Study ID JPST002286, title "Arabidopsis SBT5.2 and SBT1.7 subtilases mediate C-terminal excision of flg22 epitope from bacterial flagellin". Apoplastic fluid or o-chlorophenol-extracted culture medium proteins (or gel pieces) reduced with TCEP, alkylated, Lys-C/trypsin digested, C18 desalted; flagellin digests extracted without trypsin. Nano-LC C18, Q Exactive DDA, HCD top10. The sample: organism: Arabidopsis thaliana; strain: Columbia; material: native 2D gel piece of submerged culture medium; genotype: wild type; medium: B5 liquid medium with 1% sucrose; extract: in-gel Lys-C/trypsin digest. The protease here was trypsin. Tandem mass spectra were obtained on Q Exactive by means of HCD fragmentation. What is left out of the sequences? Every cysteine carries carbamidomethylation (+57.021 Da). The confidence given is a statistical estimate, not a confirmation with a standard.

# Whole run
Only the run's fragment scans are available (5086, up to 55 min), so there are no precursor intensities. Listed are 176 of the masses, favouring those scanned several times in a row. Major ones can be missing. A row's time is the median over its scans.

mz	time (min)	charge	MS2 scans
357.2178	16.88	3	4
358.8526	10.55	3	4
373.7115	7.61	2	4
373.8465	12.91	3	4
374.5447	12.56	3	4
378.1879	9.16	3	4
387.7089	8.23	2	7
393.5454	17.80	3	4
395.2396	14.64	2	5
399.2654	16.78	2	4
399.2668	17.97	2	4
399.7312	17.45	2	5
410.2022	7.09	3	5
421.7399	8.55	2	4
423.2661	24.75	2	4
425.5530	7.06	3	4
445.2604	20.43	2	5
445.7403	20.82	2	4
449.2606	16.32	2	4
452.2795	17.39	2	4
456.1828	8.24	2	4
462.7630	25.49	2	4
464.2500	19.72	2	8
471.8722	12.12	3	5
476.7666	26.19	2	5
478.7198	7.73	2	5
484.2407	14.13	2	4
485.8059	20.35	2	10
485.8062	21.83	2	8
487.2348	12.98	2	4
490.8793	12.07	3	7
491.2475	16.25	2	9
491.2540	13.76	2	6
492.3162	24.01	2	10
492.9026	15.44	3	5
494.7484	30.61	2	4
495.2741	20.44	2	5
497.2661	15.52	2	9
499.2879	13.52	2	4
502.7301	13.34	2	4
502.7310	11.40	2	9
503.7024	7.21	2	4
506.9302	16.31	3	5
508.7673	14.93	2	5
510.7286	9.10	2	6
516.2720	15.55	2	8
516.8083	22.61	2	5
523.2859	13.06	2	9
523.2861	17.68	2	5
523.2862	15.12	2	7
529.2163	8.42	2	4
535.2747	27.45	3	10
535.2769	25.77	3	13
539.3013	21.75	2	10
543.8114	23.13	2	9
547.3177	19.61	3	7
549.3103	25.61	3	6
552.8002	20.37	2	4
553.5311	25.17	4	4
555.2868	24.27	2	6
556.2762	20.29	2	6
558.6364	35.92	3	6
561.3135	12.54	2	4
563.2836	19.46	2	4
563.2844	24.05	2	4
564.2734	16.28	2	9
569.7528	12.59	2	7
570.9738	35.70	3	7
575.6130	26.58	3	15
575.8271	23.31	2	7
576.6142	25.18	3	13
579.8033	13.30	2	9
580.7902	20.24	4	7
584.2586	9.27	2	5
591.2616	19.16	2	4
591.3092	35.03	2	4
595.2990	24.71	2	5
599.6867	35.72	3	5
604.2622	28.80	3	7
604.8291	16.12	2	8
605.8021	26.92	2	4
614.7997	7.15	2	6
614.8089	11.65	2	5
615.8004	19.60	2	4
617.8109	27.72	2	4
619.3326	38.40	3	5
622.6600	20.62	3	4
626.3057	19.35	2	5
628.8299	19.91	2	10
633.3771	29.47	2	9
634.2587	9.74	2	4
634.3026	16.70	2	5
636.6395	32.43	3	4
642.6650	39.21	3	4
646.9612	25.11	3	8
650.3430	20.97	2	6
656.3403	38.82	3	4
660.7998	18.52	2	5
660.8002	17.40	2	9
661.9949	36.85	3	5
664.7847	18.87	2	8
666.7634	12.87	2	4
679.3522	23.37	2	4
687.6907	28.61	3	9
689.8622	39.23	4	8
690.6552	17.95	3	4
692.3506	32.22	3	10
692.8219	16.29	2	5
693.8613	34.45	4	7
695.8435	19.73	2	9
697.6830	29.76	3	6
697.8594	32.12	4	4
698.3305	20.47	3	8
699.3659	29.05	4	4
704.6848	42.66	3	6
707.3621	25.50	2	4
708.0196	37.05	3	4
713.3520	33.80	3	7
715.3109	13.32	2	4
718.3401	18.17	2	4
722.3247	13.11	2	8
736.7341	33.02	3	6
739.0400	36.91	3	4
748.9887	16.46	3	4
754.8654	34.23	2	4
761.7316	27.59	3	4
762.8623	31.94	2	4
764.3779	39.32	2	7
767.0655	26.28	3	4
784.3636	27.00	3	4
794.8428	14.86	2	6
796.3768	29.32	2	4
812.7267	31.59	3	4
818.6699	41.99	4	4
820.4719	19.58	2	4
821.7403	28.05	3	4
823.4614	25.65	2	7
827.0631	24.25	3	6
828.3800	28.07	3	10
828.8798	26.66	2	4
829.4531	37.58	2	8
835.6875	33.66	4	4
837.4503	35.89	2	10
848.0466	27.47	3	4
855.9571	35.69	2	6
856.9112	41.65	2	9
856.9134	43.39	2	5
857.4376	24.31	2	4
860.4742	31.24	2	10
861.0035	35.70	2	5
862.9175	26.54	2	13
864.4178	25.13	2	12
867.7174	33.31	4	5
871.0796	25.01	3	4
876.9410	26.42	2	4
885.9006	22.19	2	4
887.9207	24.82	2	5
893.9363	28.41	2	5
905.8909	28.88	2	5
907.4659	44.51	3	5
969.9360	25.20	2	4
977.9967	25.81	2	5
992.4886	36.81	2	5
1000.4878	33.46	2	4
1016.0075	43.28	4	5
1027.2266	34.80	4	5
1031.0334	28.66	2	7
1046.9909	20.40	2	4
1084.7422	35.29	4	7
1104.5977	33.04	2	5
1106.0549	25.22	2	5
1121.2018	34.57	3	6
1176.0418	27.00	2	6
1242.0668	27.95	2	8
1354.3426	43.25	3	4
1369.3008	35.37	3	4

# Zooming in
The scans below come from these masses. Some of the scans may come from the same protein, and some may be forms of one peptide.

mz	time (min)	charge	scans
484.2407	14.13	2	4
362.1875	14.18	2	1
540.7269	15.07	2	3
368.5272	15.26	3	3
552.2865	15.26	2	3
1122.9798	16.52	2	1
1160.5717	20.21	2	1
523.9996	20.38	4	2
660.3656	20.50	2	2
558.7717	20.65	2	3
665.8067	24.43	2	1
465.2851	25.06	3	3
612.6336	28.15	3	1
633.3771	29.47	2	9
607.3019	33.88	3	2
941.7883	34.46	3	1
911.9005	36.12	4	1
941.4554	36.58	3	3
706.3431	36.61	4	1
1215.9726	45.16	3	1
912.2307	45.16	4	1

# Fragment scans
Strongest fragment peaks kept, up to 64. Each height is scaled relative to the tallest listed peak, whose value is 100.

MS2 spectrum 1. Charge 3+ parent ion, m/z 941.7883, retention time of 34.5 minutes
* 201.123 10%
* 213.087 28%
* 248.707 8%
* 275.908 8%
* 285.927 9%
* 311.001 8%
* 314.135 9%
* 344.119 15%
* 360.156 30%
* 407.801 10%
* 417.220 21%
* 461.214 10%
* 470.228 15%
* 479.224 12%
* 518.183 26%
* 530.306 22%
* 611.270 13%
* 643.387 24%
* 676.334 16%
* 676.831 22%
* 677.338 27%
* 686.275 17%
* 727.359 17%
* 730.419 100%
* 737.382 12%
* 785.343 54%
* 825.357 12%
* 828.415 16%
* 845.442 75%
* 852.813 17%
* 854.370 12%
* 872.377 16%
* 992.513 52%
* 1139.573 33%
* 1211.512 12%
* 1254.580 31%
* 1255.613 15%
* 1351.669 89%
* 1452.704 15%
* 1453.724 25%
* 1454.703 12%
Rank 1: SSGGGGDPAVSLEGTVTPDFFN(deam)SILNQR
Confidence: 0.90
Next best: -
Ions assigned:
201.123 int. SL
213.087 int. DP
314.135 int. TPD
360.156 int. PDF
417.220 y3
518.183 b7
530.306 y4
643.387 y5
676.334 y11 2+
676.831 y11 2+ iso1
677.338 y11 2+ iso2
686.275 b9
730.419 y6
785.343 b10
828.415 y7-NH3
845.442 y7
854.370 b11-H2O
872.377 b11
992.513 y8
1139.573 y9
1254.580 b15-H2O
1351.669 y11
1452.704 y12

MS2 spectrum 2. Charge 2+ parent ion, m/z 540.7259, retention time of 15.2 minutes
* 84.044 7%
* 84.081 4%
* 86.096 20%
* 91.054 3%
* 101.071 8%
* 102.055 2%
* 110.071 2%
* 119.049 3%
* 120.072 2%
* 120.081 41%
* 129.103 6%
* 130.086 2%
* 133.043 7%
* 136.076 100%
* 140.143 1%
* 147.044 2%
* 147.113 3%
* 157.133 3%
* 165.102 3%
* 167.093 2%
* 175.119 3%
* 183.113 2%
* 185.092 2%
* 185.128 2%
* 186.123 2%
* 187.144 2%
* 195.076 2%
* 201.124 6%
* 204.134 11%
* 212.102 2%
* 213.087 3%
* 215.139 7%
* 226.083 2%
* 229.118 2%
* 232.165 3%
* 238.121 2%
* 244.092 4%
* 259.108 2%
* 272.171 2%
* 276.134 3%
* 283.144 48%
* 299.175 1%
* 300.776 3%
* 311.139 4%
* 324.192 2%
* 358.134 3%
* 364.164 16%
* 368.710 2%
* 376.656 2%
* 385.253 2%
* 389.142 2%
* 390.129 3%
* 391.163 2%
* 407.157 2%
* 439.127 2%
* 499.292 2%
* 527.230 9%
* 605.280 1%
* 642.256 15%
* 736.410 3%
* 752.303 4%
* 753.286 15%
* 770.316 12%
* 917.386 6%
Rank 1: YFQDYCGK
Confidence: 0.99
Next best: -
Ions assigned:
84.044 immonium Q-NH3
84.081 immonium K-NH3
101.071 immonium Q
120.081 immonium F
129.103 y1-H2O
130.086 y1-NH3
133.043 immonium C(cam)
136.076 immonium Y
147.113 y1
186.123 y2-H2O
204.134 y2
244.092 int. QD
276.134 int. FQ
283.144 a2
311.139 b2
364.164 y3
376.656 y6-H2O 2+
391.163 int. FQD
407.157 int. QDY
439.127 int. DYC
527.230 y4
642.256 y5
752.303 y6-H2O
753.286 y6-NH3
770.316 y6
917.386 y7

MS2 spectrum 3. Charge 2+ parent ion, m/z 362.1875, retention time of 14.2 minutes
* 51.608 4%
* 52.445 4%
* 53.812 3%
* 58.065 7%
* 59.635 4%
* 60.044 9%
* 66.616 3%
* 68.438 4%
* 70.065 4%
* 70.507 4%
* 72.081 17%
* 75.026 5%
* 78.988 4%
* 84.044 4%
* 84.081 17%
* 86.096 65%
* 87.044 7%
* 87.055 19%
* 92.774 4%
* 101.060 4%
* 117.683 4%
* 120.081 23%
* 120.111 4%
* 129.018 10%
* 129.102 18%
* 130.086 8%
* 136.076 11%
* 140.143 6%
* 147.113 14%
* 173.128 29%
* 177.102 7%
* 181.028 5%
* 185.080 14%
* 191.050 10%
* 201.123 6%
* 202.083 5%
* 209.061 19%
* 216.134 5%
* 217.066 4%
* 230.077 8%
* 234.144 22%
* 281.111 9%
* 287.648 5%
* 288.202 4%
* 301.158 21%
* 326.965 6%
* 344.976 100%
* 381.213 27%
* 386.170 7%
Rank 1: unknown

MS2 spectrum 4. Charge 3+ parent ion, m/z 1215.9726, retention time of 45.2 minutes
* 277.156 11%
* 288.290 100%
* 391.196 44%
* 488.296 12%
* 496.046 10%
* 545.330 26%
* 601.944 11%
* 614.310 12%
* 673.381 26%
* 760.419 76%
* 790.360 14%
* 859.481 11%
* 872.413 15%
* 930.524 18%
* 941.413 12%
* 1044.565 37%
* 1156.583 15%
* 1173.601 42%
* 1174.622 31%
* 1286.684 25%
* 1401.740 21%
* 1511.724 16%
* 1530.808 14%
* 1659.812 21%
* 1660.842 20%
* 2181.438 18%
Rank 1: YINVGNEVKPSVGGFLLQAMQNIENAVSGAGLEVK
Confidence: 0.90
Next best: -
Ions assigned:
277.156 b2
391.196 b3
488.296 y4
545.330 y5
673.381 y7
760.419 y8
790.360 b7
859.481 y9
872.413 b8-NH3
930.524 y10
1044.565 y11
1156.583 y12-NH3
1173.601 y12
1286.684 y13
1659.812 y16

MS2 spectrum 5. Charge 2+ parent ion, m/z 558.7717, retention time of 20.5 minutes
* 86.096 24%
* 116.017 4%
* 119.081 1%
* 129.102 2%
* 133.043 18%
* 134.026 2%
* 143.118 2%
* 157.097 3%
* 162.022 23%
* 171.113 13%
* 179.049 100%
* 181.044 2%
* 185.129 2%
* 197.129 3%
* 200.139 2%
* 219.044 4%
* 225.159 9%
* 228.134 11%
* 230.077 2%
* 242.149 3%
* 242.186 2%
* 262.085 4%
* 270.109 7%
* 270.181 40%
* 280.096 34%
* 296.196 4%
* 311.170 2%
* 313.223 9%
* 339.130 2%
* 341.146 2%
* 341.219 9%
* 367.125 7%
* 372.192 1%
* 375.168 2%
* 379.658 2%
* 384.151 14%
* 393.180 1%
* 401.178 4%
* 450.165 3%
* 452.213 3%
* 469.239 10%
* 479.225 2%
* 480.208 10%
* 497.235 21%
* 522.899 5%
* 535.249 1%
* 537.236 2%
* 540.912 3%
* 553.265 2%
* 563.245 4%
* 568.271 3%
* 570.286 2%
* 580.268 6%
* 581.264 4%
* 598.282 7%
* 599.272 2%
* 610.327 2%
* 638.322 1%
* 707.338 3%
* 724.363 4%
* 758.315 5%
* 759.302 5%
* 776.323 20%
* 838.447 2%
Rank 1: LGVAPGDNLTC
Confidence: 0.99
Next best: -
Ions assigned:
86.096 immonium L/I
129.102 int. GV-CO
133.043 immonium C(cam)
143.118 a2
157.097 int. GV
171.113 b2
179.049 y1
200.139 int. NL-CO
228.134 int. NL
230.077 int. DN
242.186 a3
262.085 y2-H2O
270.109 int. PGD
270.181 b3
280.096 y2
313.223 a4
341.146 int. APGD
341.219 b4
375.168 y3-H2O
384.151 int. PGDN
393.180 y3
497.235 int. PGDNL
598.282 int. PGDNLT
707.338 b8-NH3
724.363 b8
758.315 y7-H2O
759.302 y7-NH3
776.323 y7

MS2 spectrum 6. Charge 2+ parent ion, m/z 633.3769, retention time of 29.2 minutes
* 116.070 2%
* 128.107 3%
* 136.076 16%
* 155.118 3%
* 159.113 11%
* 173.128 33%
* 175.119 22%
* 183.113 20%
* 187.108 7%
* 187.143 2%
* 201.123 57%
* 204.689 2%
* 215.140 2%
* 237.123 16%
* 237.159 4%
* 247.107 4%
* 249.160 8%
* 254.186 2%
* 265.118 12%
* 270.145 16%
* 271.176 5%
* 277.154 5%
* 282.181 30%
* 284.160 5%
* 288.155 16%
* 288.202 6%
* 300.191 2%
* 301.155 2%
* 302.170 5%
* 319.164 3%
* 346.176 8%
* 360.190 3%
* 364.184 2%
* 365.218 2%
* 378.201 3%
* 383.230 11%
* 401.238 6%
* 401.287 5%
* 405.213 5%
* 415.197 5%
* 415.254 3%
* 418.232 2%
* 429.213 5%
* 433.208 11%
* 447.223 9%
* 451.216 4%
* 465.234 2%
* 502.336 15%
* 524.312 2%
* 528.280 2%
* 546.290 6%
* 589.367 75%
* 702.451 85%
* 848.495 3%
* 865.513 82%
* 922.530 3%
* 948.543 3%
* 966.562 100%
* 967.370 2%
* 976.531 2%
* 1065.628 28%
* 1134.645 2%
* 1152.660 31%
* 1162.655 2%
Rank 1: ISVTYISTLIR
Confidence: 0.99
Next best: -
Ions assigned:
136.076 immonium Y
159.113 int. SV-CO
173.128 a2
175.119 y1
183.113 b2-H2O
187.108 int. SV
187.143 int. TL-CO
201.123 b2
215.140 int. TL
237.123 int. TY-CO
247.107 int. TY-H2O
249.160 int. YI-CO
265.118 int. TY
270.145 int. SVT-H2O
271.176 y2-NH3
277.154 int. YI
282.181 b3-H2O
284.160 int. IST-H2O
288.155 int. SVT
288.202 y2
300.191 b3
302.170 int. IST
346.176 int. VTY-H2O
360.190 int. TYI-H2O
364.184 int. VTY
378.201 int. TYI
383.230 b4-H2O
401.238 b4
401.287 y3
415.254 int. ISTL
451.216 int. SVTY
465.234 int. TYIS
502.336 y4
524.312 y9-H2O 2+
546.290 b5-H2O
589.367 y5
702.451 y6
848.495 y7-NH3
865.513 y7
948.543 y8-H2O
966.562 y8
1065.628 y9
1134.645 y10-H2O
1152.660 y10

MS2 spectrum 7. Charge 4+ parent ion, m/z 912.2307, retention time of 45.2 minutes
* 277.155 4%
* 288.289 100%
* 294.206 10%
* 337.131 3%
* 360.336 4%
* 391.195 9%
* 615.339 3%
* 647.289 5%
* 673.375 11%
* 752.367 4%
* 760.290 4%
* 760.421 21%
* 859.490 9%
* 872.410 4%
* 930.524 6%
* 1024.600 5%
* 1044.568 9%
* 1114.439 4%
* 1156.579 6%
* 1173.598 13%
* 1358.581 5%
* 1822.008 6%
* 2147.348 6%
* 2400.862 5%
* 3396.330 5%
Same neutral mass as scan 4, at another charge and at about the same time. Shared peaks include that scan's b2, b3, y8, y9, y10, y11 and y12.
Rank 1: YINVGNEVKPSVGGFLLQAMQNIENAVSGAGLEVK
Confidence: 0.60
Next best: -
Ions assigned:
277.155 b2
391.195 b3
760.421 y8
859.490 y9
872.410 b8-NH3
930.524 y10
1044.568 y11
1156.579 y12-NH3
1173.598 y12

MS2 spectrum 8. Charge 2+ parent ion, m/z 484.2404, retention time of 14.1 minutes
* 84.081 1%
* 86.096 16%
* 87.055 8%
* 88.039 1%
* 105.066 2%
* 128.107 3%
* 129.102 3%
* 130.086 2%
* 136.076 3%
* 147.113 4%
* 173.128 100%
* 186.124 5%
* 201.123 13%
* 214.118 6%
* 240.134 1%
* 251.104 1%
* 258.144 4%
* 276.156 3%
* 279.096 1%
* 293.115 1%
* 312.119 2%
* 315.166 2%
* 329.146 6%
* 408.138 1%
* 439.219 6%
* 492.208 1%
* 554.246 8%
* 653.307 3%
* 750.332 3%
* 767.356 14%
Rank 1: SINVDYEK
Confidence: 0.99
Next best: -
Ions assigned:
84.081 immonium K-NH3
86.096 immonium L/I
87.055 immonium N
88.039 immonium D
129.102 y1-H2O
130.086 y1-NH3
136.076 immonium Y
147.113 y1
173.128 a2
186.124 int. NV-CO
201.123 b2
214.118 int. NV
251.104 int. DY-CO
258.144 y2-H2O
276.156 y2
279.096 int. DY
293.115 int. YE
315.166 b3
329.146 int. NVD
408.138 int. DYE
439.219 y3
492.208 int. NVDY
554.246 y4
653.307 y5
750.332 y6-NH3
767.356 y6

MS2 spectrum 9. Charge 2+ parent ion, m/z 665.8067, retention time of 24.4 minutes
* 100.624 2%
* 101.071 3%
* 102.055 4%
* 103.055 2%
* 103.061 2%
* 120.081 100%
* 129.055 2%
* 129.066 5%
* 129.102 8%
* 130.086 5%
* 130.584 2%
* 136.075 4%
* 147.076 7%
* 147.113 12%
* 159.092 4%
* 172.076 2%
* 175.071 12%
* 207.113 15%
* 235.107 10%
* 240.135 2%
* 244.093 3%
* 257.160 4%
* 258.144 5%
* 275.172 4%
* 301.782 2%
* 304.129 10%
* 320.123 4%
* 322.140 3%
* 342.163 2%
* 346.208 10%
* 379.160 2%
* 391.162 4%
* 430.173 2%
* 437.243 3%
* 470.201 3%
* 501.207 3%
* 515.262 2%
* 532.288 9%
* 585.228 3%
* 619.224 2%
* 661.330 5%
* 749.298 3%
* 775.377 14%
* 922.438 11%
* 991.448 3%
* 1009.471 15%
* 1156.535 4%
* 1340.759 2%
Rank 1: SSFSFNEWAQK
Confidence: 0.99
Next best: -
Ions assigned:
101.071 immonium Q
102.055 immonium E
120.081 immonium F
129.102 y1-H2O
130.086 y1-NH3
147.076 a2
147.113 y1
159.092 immonium W
175.071 b2
207.113 int. SF-CO
235.107 int. SF
244.093 int. NE
257.160 y2-H2O
258.144 y2-NH3
275.172 y2
304.129 b3-H2O
322.140 b3
346.208 y3
391.162 b4-H2O
430.173 int. NEW
501.207 int. NEWA
515.262 y4-NH3
532.288 y4
661.330 y5
775.377 y6
922.438 y7
1009.471 y8
1156.535 y9

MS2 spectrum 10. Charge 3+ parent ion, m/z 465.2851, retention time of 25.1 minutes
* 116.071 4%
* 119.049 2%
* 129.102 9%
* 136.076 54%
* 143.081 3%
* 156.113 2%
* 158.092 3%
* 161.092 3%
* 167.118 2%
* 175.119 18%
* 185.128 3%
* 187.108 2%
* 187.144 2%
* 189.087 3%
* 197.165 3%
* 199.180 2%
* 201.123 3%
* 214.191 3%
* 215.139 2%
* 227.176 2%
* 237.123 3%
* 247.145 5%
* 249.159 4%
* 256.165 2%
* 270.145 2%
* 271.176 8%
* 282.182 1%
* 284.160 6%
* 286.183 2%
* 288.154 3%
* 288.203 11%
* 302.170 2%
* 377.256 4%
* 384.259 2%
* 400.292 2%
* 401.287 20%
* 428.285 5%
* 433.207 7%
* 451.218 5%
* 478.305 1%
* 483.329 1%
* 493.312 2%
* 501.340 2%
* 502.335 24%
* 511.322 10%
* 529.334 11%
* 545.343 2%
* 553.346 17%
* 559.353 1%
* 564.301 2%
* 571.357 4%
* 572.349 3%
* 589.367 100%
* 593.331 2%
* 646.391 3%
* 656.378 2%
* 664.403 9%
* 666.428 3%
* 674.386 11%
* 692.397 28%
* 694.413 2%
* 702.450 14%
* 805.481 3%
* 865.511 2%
Compared with scan 6, the neutral mass is about 128.09 Da heavier. Recurring here: that scan's y1, y2, y3, y4, y5, y6 and y7. Shifted by that mass: scan 6's b3 to 428.285 (b4 here), b4 to 529.334 (b5 here).
Rank 1: KISVTYISTLIR
Confidence: 0.99
Next best: -
Ions assigned:
136.076 immonium Y
158.092 y1-NH3
161.092 int. ST-CO
175.119 y1
187.108 int. SV
187.144 int. TL-CO
189.087 int. ST
199.180 int. LI-CO
201.123 int. IS
214.191 a2
215.139 int. TL
227.176 int. LI
256.165 b5-H2O 2+
270.145 int. SVT-H2O
271.176 y2-NH3
284.160 int. IST-H2O
286.183 y5-H2O 2+
288.154 int. SVT
288.203 y2
302.170 int. IST
384.259 y3-NH3
400.292 a4
401.287 y3
428.285 b4
451.218 int. SVTY
501.340 a5
502.335 y4
511.322 b5-H2O
529.334 b5
571.357 y5-H2O
589.367 y5
664.403 a6
674.386 b6-H2O
692.397 b6
702.450 y6
805.481 b7
865.511 y7

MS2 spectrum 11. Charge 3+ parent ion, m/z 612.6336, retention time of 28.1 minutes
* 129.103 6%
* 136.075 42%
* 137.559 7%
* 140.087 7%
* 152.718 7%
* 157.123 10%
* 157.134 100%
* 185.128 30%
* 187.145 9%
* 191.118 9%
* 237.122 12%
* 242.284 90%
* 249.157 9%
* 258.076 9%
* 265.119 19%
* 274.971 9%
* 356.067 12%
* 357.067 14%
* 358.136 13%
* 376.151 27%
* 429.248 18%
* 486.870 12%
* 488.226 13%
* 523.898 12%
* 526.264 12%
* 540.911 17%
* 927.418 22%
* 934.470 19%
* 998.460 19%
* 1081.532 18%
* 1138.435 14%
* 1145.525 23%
Rank 1: AIETYIFAM(ox)FDENKK
Confidence: 0.90
Next best: -
Ions assigned:
129.103 y1-H2O
136.075 immonium Y
157.134 a2
185.128 b2
927.418 y7
998.460 y8
1081.532 y9-CH4SO
1145.525 y9

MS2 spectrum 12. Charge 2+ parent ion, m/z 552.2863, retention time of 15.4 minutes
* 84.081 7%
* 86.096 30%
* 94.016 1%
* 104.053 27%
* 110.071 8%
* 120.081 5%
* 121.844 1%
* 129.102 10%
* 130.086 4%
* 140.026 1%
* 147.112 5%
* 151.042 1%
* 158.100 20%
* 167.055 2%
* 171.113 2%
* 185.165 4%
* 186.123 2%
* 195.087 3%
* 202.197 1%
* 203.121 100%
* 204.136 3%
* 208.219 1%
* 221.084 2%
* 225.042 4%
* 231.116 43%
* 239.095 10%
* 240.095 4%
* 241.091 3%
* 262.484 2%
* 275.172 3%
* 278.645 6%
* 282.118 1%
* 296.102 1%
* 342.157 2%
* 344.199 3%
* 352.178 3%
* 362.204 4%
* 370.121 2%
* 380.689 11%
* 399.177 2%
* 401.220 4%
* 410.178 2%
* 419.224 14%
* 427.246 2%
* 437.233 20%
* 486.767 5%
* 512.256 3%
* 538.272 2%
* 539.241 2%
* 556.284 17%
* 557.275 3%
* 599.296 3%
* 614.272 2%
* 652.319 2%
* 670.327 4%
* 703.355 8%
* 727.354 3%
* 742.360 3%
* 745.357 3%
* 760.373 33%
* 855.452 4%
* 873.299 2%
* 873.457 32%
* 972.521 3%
Rank 1: MVIGFHGSAGK
Confidence: 0.99
Next best: -
Ions assigned:
84.081 immonium K-NH3
86.096 immonium L/I
104.053 immonium M
110.071 immonium H
120.081 immonium F
129.102 y1-H2O
130.086 y1-NH3
147.112 y1
171.113 int. IG
186.123 y2-H2O
195.087 int. HG
203.121 a2
204.136 y2
231.116 b2
275.172 y3
278.645 y6 2+
282.118 int. HGS
342.157 int. GFH
344.199 b3
352.178 y7 2+
362.204 y4
380.689 y8 2+
399.177 int. GFHG
401.220 b4
419.224 y5
437.233 y9 2+
486.767 y10 2+
538.272 y6-H2O
556.284 y6
703.355 y7
760.373 y8
855.452 y9-H2O
873.457 y9
972.521 y10

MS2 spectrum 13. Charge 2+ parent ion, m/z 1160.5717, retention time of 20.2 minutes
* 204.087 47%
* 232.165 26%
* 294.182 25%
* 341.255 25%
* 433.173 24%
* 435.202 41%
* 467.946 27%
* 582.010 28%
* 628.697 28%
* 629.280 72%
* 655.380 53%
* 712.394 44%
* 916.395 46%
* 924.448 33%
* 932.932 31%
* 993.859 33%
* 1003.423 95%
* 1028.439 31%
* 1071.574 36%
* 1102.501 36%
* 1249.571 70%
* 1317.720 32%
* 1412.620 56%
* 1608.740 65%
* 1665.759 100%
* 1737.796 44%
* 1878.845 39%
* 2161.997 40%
Rank 1: VKLDQAGPVYFVSGTEGHCQK
Confidence: 0.99
Next best: -
Ions assigned:
341.255 b3
435.202 y3
629.280 y5
655.380 b6
712.394 b7
916.395 y8
932.932 y17 2+
1003.423 y9
1071.574 b10
1102.501 y10
1249.571 y11
1317.720 b12
1412.620 y12
1608.740 y14
1665.759 y15

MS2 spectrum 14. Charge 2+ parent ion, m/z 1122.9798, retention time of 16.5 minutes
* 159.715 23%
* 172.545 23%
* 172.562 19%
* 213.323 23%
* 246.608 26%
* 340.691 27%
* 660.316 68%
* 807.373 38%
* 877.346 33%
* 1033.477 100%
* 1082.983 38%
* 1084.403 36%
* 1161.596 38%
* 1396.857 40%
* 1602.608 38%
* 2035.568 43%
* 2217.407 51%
Rank 1: AASGEYCDTEKPEFPCAQGK
Confidence: 0.60
Next best: -
Ions assigned:
660.316 y6
807.373 y7
1033.477 y9
1084.403 b10

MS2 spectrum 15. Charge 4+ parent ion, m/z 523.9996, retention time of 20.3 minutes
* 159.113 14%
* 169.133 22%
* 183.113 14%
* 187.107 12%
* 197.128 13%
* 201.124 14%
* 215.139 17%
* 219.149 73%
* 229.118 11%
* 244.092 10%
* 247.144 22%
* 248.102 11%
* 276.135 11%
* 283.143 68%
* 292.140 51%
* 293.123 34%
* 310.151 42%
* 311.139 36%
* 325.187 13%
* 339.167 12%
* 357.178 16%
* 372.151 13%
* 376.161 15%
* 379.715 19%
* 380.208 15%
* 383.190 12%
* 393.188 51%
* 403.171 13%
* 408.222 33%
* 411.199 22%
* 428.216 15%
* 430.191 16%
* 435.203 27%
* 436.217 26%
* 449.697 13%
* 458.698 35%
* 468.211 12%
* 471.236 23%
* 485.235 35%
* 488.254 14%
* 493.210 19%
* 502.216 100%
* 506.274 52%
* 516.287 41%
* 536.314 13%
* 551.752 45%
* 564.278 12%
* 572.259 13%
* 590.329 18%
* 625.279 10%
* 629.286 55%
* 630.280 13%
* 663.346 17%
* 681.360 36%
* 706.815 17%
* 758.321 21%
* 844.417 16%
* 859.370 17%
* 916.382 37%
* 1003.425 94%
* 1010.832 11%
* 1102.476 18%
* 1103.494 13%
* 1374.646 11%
Compared with scan 13, this peptide measures about 227.16 Da lighter. The peaks in common include that scan's y3, y5, y8, y9 and y10. Shifted by that mass: that scan's b6 to 428.216 (b4 here), b7 to 485.235 (b5 here), b10 to 844.417 (b8 here).
Rank 1: LDQAGPVYFVSGTEGHCQK
Confidence: 0.99
Next best: -
Ions assigned:
159.113 int. VS-CO
169.133 int. PV-CO
187.107 int. VS
197.128 int. PV
201.124 a2
219.149 int. FV-CO
229.118 b2
244.092 int. DQ
247.144 int. FV
283.143 int. YF-CO
311.139 int. YF
325.187 int. AGPV
339.167 b3-H2O
357.178 b3
372.151 int. DQAG
428.216 b4
430.191 y7 2+
435.203 y3
449.697 y8-H2O 2+
458.698 y8 2+
468.211 b5-NH3
485.235 b5
493.210 y9-H2O 2+
502.216 y9 2+
551.752 y10 2+
564.278 b6-H2O
572.259 y4
625.279 y11 2+
629.286 y5
663.346 b7-H2O
681.360 b7
706.815 y12 2+
758.321 y6
844.417 b8
859.370 y7
916.382 y8
1003.425 y9
1102.476 y10

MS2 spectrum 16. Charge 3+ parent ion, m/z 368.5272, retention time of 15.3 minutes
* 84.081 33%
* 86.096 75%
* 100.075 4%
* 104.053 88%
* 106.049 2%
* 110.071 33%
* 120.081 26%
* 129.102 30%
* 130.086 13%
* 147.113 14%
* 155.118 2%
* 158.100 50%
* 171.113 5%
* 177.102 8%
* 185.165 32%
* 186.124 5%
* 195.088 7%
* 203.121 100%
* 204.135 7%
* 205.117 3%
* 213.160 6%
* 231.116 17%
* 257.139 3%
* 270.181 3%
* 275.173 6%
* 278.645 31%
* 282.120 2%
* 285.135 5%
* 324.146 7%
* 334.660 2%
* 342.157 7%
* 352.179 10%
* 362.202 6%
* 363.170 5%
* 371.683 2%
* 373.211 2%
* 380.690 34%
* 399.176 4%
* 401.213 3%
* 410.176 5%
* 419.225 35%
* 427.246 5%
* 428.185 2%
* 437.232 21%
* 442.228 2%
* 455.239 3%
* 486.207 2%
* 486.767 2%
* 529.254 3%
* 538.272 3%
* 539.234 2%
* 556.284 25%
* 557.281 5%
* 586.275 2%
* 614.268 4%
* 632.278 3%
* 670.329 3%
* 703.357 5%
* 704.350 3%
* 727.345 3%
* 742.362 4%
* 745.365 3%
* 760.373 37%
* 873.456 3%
The same neutral mass as scan 12, in a different charge state and at about the same time. The peaks in common include scan 12's y6 2+, y7, y7 2+, y8, y8 2+, y9, y9 2+ and y10 2+.
Rank 1: MVIGFHGSAGK
Confidence: 0.99
Next best: -
Ions assigned:
84.081 immonium K-NH3
86.096 immonium L/I
104.053 immonium M
110.071 immonium H
120.081 immonium F
129.102 y1-H2O
130.086 y1-NH3
147.113 y1
171.113 int. IG
185.165 int. VI-CO
186.124 y2-H2O
195.088 int. HG
203.121 a2
204.135 y2
213.160 int. VI
231.116 b2
257.139 int. FH-CO
270.181 int. VIG
275.173 y3
278.645 y6 2+
282.120 int. HGS
285.135 int. FH
342.157 int. GFH
352.179 y7 2+
362.202 y4
380.690 y8 2+
399.176 int. GFHG
401.213 y5-H2O
419.225 y5
437.232 y9 2+
455.239 int. IGFH
486.767 y10 2+
538.272 y6-H2O
556.284 y6
703.357 y7
760.373 y8
873.456 y9

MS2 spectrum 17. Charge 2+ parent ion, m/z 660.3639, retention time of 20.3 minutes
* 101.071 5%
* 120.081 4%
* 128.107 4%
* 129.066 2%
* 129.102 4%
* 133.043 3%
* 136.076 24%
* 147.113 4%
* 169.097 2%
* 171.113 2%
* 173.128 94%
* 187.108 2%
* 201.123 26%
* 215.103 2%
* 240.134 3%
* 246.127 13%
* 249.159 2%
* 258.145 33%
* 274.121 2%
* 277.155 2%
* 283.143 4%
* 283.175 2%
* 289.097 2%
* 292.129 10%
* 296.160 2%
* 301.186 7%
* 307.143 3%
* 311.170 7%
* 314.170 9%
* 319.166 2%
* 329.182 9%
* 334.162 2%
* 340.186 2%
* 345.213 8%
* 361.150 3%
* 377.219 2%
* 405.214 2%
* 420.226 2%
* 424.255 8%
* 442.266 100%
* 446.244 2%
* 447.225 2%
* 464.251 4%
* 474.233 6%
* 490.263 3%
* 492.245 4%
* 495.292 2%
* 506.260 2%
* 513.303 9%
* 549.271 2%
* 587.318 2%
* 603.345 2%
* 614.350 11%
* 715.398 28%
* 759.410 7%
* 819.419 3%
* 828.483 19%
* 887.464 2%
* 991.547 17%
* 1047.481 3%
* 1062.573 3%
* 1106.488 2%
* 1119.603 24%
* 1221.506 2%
Rank 1: SIGAYLTTAPPTK
Confidence: 0.99
Next best: -
Ions assigned:
101.071 int. GA-CO
129.066 int. GA
129.102 y1-H2O
136.076 immonium Y
147.113 y1
169.097 int. AP
171.113 int. IG
173.128 a2
201.123 b2
240.134 b3-H2O
249.159 int. YL-CO
258.145 b3
277.155 int. YL
292.129 int. GAY
296.160 int. PPT
301.186 a4
311.170 b4-H2O
329.182 b4
345.213 y3
405.214 int. IGAY
424.255 y4-H2O
442.266 y4
464.251 a5
474.233 b5-H2O
492.245 b5
495.292 y5-H2O
513.303 y5
587.318 b6-H2O
614.350 y6
715.398 y7
828.483 y8
991.547 y9
1062.573 y10
1119.603 y11

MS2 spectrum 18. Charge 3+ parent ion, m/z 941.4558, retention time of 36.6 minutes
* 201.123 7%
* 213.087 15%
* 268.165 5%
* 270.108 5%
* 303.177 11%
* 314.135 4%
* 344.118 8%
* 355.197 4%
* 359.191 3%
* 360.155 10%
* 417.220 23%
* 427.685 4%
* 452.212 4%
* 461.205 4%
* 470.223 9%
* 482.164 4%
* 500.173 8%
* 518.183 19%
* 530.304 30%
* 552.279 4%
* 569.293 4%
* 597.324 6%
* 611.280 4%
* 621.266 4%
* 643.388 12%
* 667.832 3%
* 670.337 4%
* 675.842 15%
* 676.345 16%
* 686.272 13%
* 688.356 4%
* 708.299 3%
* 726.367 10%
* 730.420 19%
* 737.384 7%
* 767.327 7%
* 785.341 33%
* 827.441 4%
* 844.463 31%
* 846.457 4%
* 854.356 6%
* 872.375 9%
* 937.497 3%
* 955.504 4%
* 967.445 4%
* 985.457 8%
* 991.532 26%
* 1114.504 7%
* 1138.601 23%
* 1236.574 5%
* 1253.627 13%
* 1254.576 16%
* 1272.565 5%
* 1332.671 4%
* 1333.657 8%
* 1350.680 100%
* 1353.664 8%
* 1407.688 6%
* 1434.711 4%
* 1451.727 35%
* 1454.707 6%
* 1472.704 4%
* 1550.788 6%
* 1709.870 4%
Compared with scan 1, the neutral mass is about 1.00 Da lighter. Shared peaks include that scan's b7, b9, b10, b11, y3, y4, y5 and y6. Moved by the same mass, divided by the ion's charge: that scan's y7 to 844.463, y8 to 991.532, y9 to 1138.601, y11 to 1350.680, y11 2+ to 675.842.
Rank 1: SSGGGGDPAVSLEGTVTPDFFNSILNQR
Confidence: 0.99
Next best: -
Ions assigned:
201.123 int. SL
213.087 int. DP
268.165 int. PAV
270.108 int. GDP
303.177 y2
314.135 int. TPD
355.197 int. PAVS
359.191 int. GTVT
360.155 int. PDF
417.220 y3
461.205 int. TPDF
500.173 b7-H2O
518.183 b7
530.304 y4
597.324 int. PAVSLE
621.266 int. PDFFN
643.388 y5
675.842 y11 2+
676.345 y11 2+ iso1
686.272 b9
708.299 int. PDFFNS
726.367 y12 2+
730.420 y6
767.327 b10-H2O
785.341 b10
827.441 y7-NH3
844.463 y7
854.356 b11-H2O
872.375 b11
967.445 b12-H2O
985.457 b12
991.532 y8
1114.504 b13
1138.601 y9
1253.627 y10
1272.565 b15
1332.671 y11-H2O
1333.657 y11-NH3
1350.680 y11
1434.711 y12-NH3
1451.727 y12
1550.788 y13

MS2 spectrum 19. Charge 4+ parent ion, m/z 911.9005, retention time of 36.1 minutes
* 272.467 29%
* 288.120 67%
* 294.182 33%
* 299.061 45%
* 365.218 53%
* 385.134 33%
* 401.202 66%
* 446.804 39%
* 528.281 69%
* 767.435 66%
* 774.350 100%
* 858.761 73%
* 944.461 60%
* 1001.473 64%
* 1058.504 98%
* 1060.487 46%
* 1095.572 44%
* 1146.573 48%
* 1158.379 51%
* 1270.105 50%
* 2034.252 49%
Rank 1: TGELISLSEQELVDCDTSYNDGCGGGLMDYAFK
Confidence: 0.90
Next best: -
Ions assigned:
288.120 b3
294.182 y2
365.218 y3
401.202 b4
528.281 y4
774.350 y6
944.461 y8
1001.473 y9
1058.504 y10

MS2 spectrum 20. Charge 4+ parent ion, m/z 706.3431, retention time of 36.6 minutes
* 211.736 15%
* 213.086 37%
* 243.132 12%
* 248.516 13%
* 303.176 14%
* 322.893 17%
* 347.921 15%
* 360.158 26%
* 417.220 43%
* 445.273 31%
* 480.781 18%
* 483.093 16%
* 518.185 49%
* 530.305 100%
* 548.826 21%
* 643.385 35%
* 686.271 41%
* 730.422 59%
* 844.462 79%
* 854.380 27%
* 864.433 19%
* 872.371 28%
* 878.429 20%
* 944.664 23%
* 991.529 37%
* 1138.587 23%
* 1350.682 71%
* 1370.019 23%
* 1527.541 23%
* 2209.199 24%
The same neutral mass as scan 18, in a different charge state and at about the same time. Recurring here: that scan's y3, y4, y5, y6, y7, y8, y9 and y11.
Rank 1: SSGGGGDPAVSLEGTVTPDFFNSILNQR
Confidence: 0.90
Next best: -
Ions assigned:
213.086 int. DP
243.132 int. LE
303.176 y2
360.158 int. PDF
417.220 y3
518.185 b7
530.305 y4
643.385 y5
686.271 b9
730.422 y6
844.462 y7
872.371 b11
991.529 y8
1138.587 y9
1350.682 y11

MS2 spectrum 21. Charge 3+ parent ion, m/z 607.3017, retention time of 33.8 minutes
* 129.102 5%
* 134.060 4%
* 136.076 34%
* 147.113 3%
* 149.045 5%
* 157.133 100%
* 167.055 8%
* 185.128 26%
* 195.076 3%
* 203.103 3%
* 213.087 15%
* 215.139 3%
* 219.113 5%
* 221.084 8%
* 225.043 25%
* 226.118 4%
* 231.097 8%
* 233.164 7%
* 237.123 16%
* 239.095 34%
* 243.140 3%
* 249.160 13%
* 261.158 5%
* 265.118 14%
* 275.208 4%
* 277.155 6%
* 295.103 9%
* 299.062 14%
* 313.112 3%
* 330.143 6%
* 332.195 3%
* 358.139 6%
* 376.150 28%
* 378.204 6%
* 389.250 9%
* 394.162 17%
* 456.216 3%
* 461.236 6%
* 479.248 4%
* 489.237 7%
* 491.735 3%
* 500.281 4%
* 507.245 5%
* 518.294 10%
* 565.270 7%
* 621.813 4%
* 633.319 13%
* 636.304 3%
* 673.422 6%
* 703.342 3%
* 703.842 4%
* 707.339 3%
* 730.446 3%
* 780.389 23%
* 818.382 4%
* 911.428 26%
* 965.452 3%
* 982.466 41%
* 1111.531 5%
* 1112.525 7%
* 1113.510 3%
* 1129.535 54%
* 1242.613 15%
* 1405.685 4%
Against scan 11, the neutral mass is about 16.00 Da lighter. Recurring here: scan 11's b2. Moved by the same mass: that scan's y7 to 911.428, y8 to 982.466, y9 to 1129.535.
Rank 1: AIETYIFAMFDENKK
Confidence: 0.99
Next best: -
Ions assigned:
129.102 y1-H2O
136.076 immonium Y
147.113 y1
157.133 a2
185.128 b2
203.103 int. ET-CO
213.087 int. ET-H2O
219.113 int. FA
231.097 int. ET
233.164 int. IF-CO
237.123 int. TY-CO
249.160 int. YI-CO
261.158 int. IF
265.118 int. TY
275.208 y2
277.155 int. YI
332.195 int. IFA
376.150 int. ETY-H2O
378.204 int. TYI
389.250 y3
394.162 int. ETY
456.216 y7 2+
491.735 y8 2+
500.281 y4-H2O
507.245 int. IETY
518.294 y4
565.270 y9 2+
621.813 y10 2+
633.319 y5
703.342 y11 2+
703.842 y11 2+ iso1
780.389 y6
818.382 y13 2+
911.428 y7
982.466 y8
1111.531 y9-H2O
1129.535 y9
1242.613 y10
1405.685 y11

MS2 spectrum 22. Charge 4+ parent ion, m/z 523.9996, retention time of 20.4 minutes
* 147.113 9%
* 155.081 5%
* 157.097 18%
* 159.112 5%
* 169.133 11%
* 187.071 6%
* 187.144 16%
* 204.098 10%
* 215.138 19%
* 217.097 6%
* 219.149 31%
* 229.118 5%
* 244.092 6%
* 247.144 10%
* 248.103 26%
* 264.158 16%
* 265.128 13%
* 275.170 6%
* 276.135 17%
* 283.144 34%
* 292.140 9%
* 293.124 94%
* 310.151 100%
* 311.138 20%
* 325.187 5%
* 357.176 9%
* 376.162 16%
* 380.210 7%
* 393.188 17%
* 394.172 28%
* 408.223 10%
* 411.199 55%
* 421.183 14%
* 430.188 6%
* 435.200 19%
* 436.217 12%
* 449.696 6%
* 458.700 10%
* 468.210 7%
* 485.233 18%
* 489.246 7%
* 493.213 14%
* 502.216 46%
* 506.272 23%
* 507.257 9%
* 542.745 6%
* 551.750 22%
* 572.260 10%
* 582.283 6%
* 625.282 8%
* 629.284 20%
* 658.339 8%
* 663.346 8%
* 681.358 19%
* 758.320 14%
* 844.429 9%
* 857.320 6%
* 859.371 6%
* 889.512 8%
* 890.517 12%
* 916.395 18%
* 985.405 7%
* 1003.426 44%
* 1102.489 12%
Same precursor as scan 15 and at about the same time. Recurring here: scan 15's y7 2+, y8, y8 2+, y9, y9 2+, y10, y10 2+ and y11 2+.
Rank 1: LDQAGPVYFVSGTEGHCQK
Confidence: 0.99
Next best: -
Ions assigned:
147.113 y1
229.118 b2
275.170 y2
325.187 int. AGPV
357.176 b3
421.183 y7-H2O 2+
430.188 y7 2+
435.200 y3
449.696 y8-H2O 2+
458.700 y8 2+
468.210 b5-NH3
485.233 b5
493.213 y9-H2O 2+
502.216 y9 2+
507.257 int. PVYF
542.745 y10-H2O 2+
551.750 y10 2+
572.260 y4
582.283 b6
625.282 y11 2+
629.284 y5
663.346 b7-H2O
681.358 b7
758.320 y6
844.429 b8
859.371 y7
916.395 y8
985.405 y9-H2O
1003.426 y9
1102.489 y10

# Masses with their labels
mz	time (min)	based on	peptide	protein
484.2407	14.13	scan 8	SINVDYEK	JAL10
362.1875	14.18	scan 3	unknown	-
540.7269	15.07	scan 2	YFQDYCGK	CHI
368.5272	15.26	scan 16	MVIGFHGSAGK	JAL10
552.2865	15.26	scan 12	MVIGFHGSAGK	JAL10
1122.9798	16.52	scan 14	AASGEYCDTEKPEFPCAQGK (uncertain)	CHI, if the peptide is right
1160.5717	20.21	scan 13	VKLDQAGPVYFVSGTEGHCQK	ENODL15
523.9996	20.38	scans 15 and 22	LDQAGPVYFVSGTEGHCQK	ENODL15
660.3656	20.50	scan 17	SIGAYLTTAPPTK	JAL10
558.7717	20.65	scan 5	LGVAPGDNLTC	CHI
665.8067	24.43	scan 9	SSFSFNEWAQK	ENODL15
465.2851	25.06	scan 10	KISVTYISTLIR	JAL10
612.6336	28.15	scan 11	AIETYIFAM(ox)FDENKK	BG2
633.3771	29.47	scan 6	ISVTYISTLIR	JAL10
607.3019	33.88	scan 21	AIETYIFAMFDENKK	BG2
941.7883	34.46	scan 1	SSGGGGDPAVSLEGTVTPDFFN(deam)SILNQR	CHI
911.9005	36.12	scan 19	TGELISLSEQELVDCDTSYNDGCGGGLMDYAFK	RD21C
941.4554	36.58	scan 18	SSGGGGDPAVSLEGTVTPDFFNSILNQR	CHI
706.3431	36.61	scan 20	SSGGGGDPAVSLEGTVTPDFFNSILNQR	CHI
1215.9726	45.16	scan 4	YINVGNEVKPSVGGFLLQAMQNIENAVSGAGLEVK	BG2
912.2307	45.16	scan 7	YINVGNEVKPSVGGFLLQAMQNIENAVSGAGLEVK (uncertain)	BG2, if the peptide is right

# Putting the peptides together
- Scans 1, 2, 5, 18 and 20: 3 peptides of Endochitinase CHI (CHI, O24603, Arabidopsis thaliana). These scans cover residues 66-93 and 259-277 of its 277 residues. Scan 14 may belong here too.
- Scans 4, 11 and 21: 2 peptides of Glucan endo-1,3-beta-glucosidase, acidic isoform (BG2, P33157, Arabidopsis thaliana). These scans cover residues 119-153 and 301-315 of its 339 residues. Scan 7 may belong here too.
- Scans 6, 8, 10, 12, 16 and 17: 5 peptides of Jacalin-related lectin 10 (JAL10, Q8GWI7, Arabidopsis thaliana). These scans cover residues 144-154, 158-170 and 194-213 of its 315 residues.
- Scans 9, 13, 15 and 22: 3 peptides of Early nodulin-like protein 15 (ENODL15, Q9SZ51, Arabidopsis thaliana). These scans cover residues 42-52 and 99-119 of its 177 residues.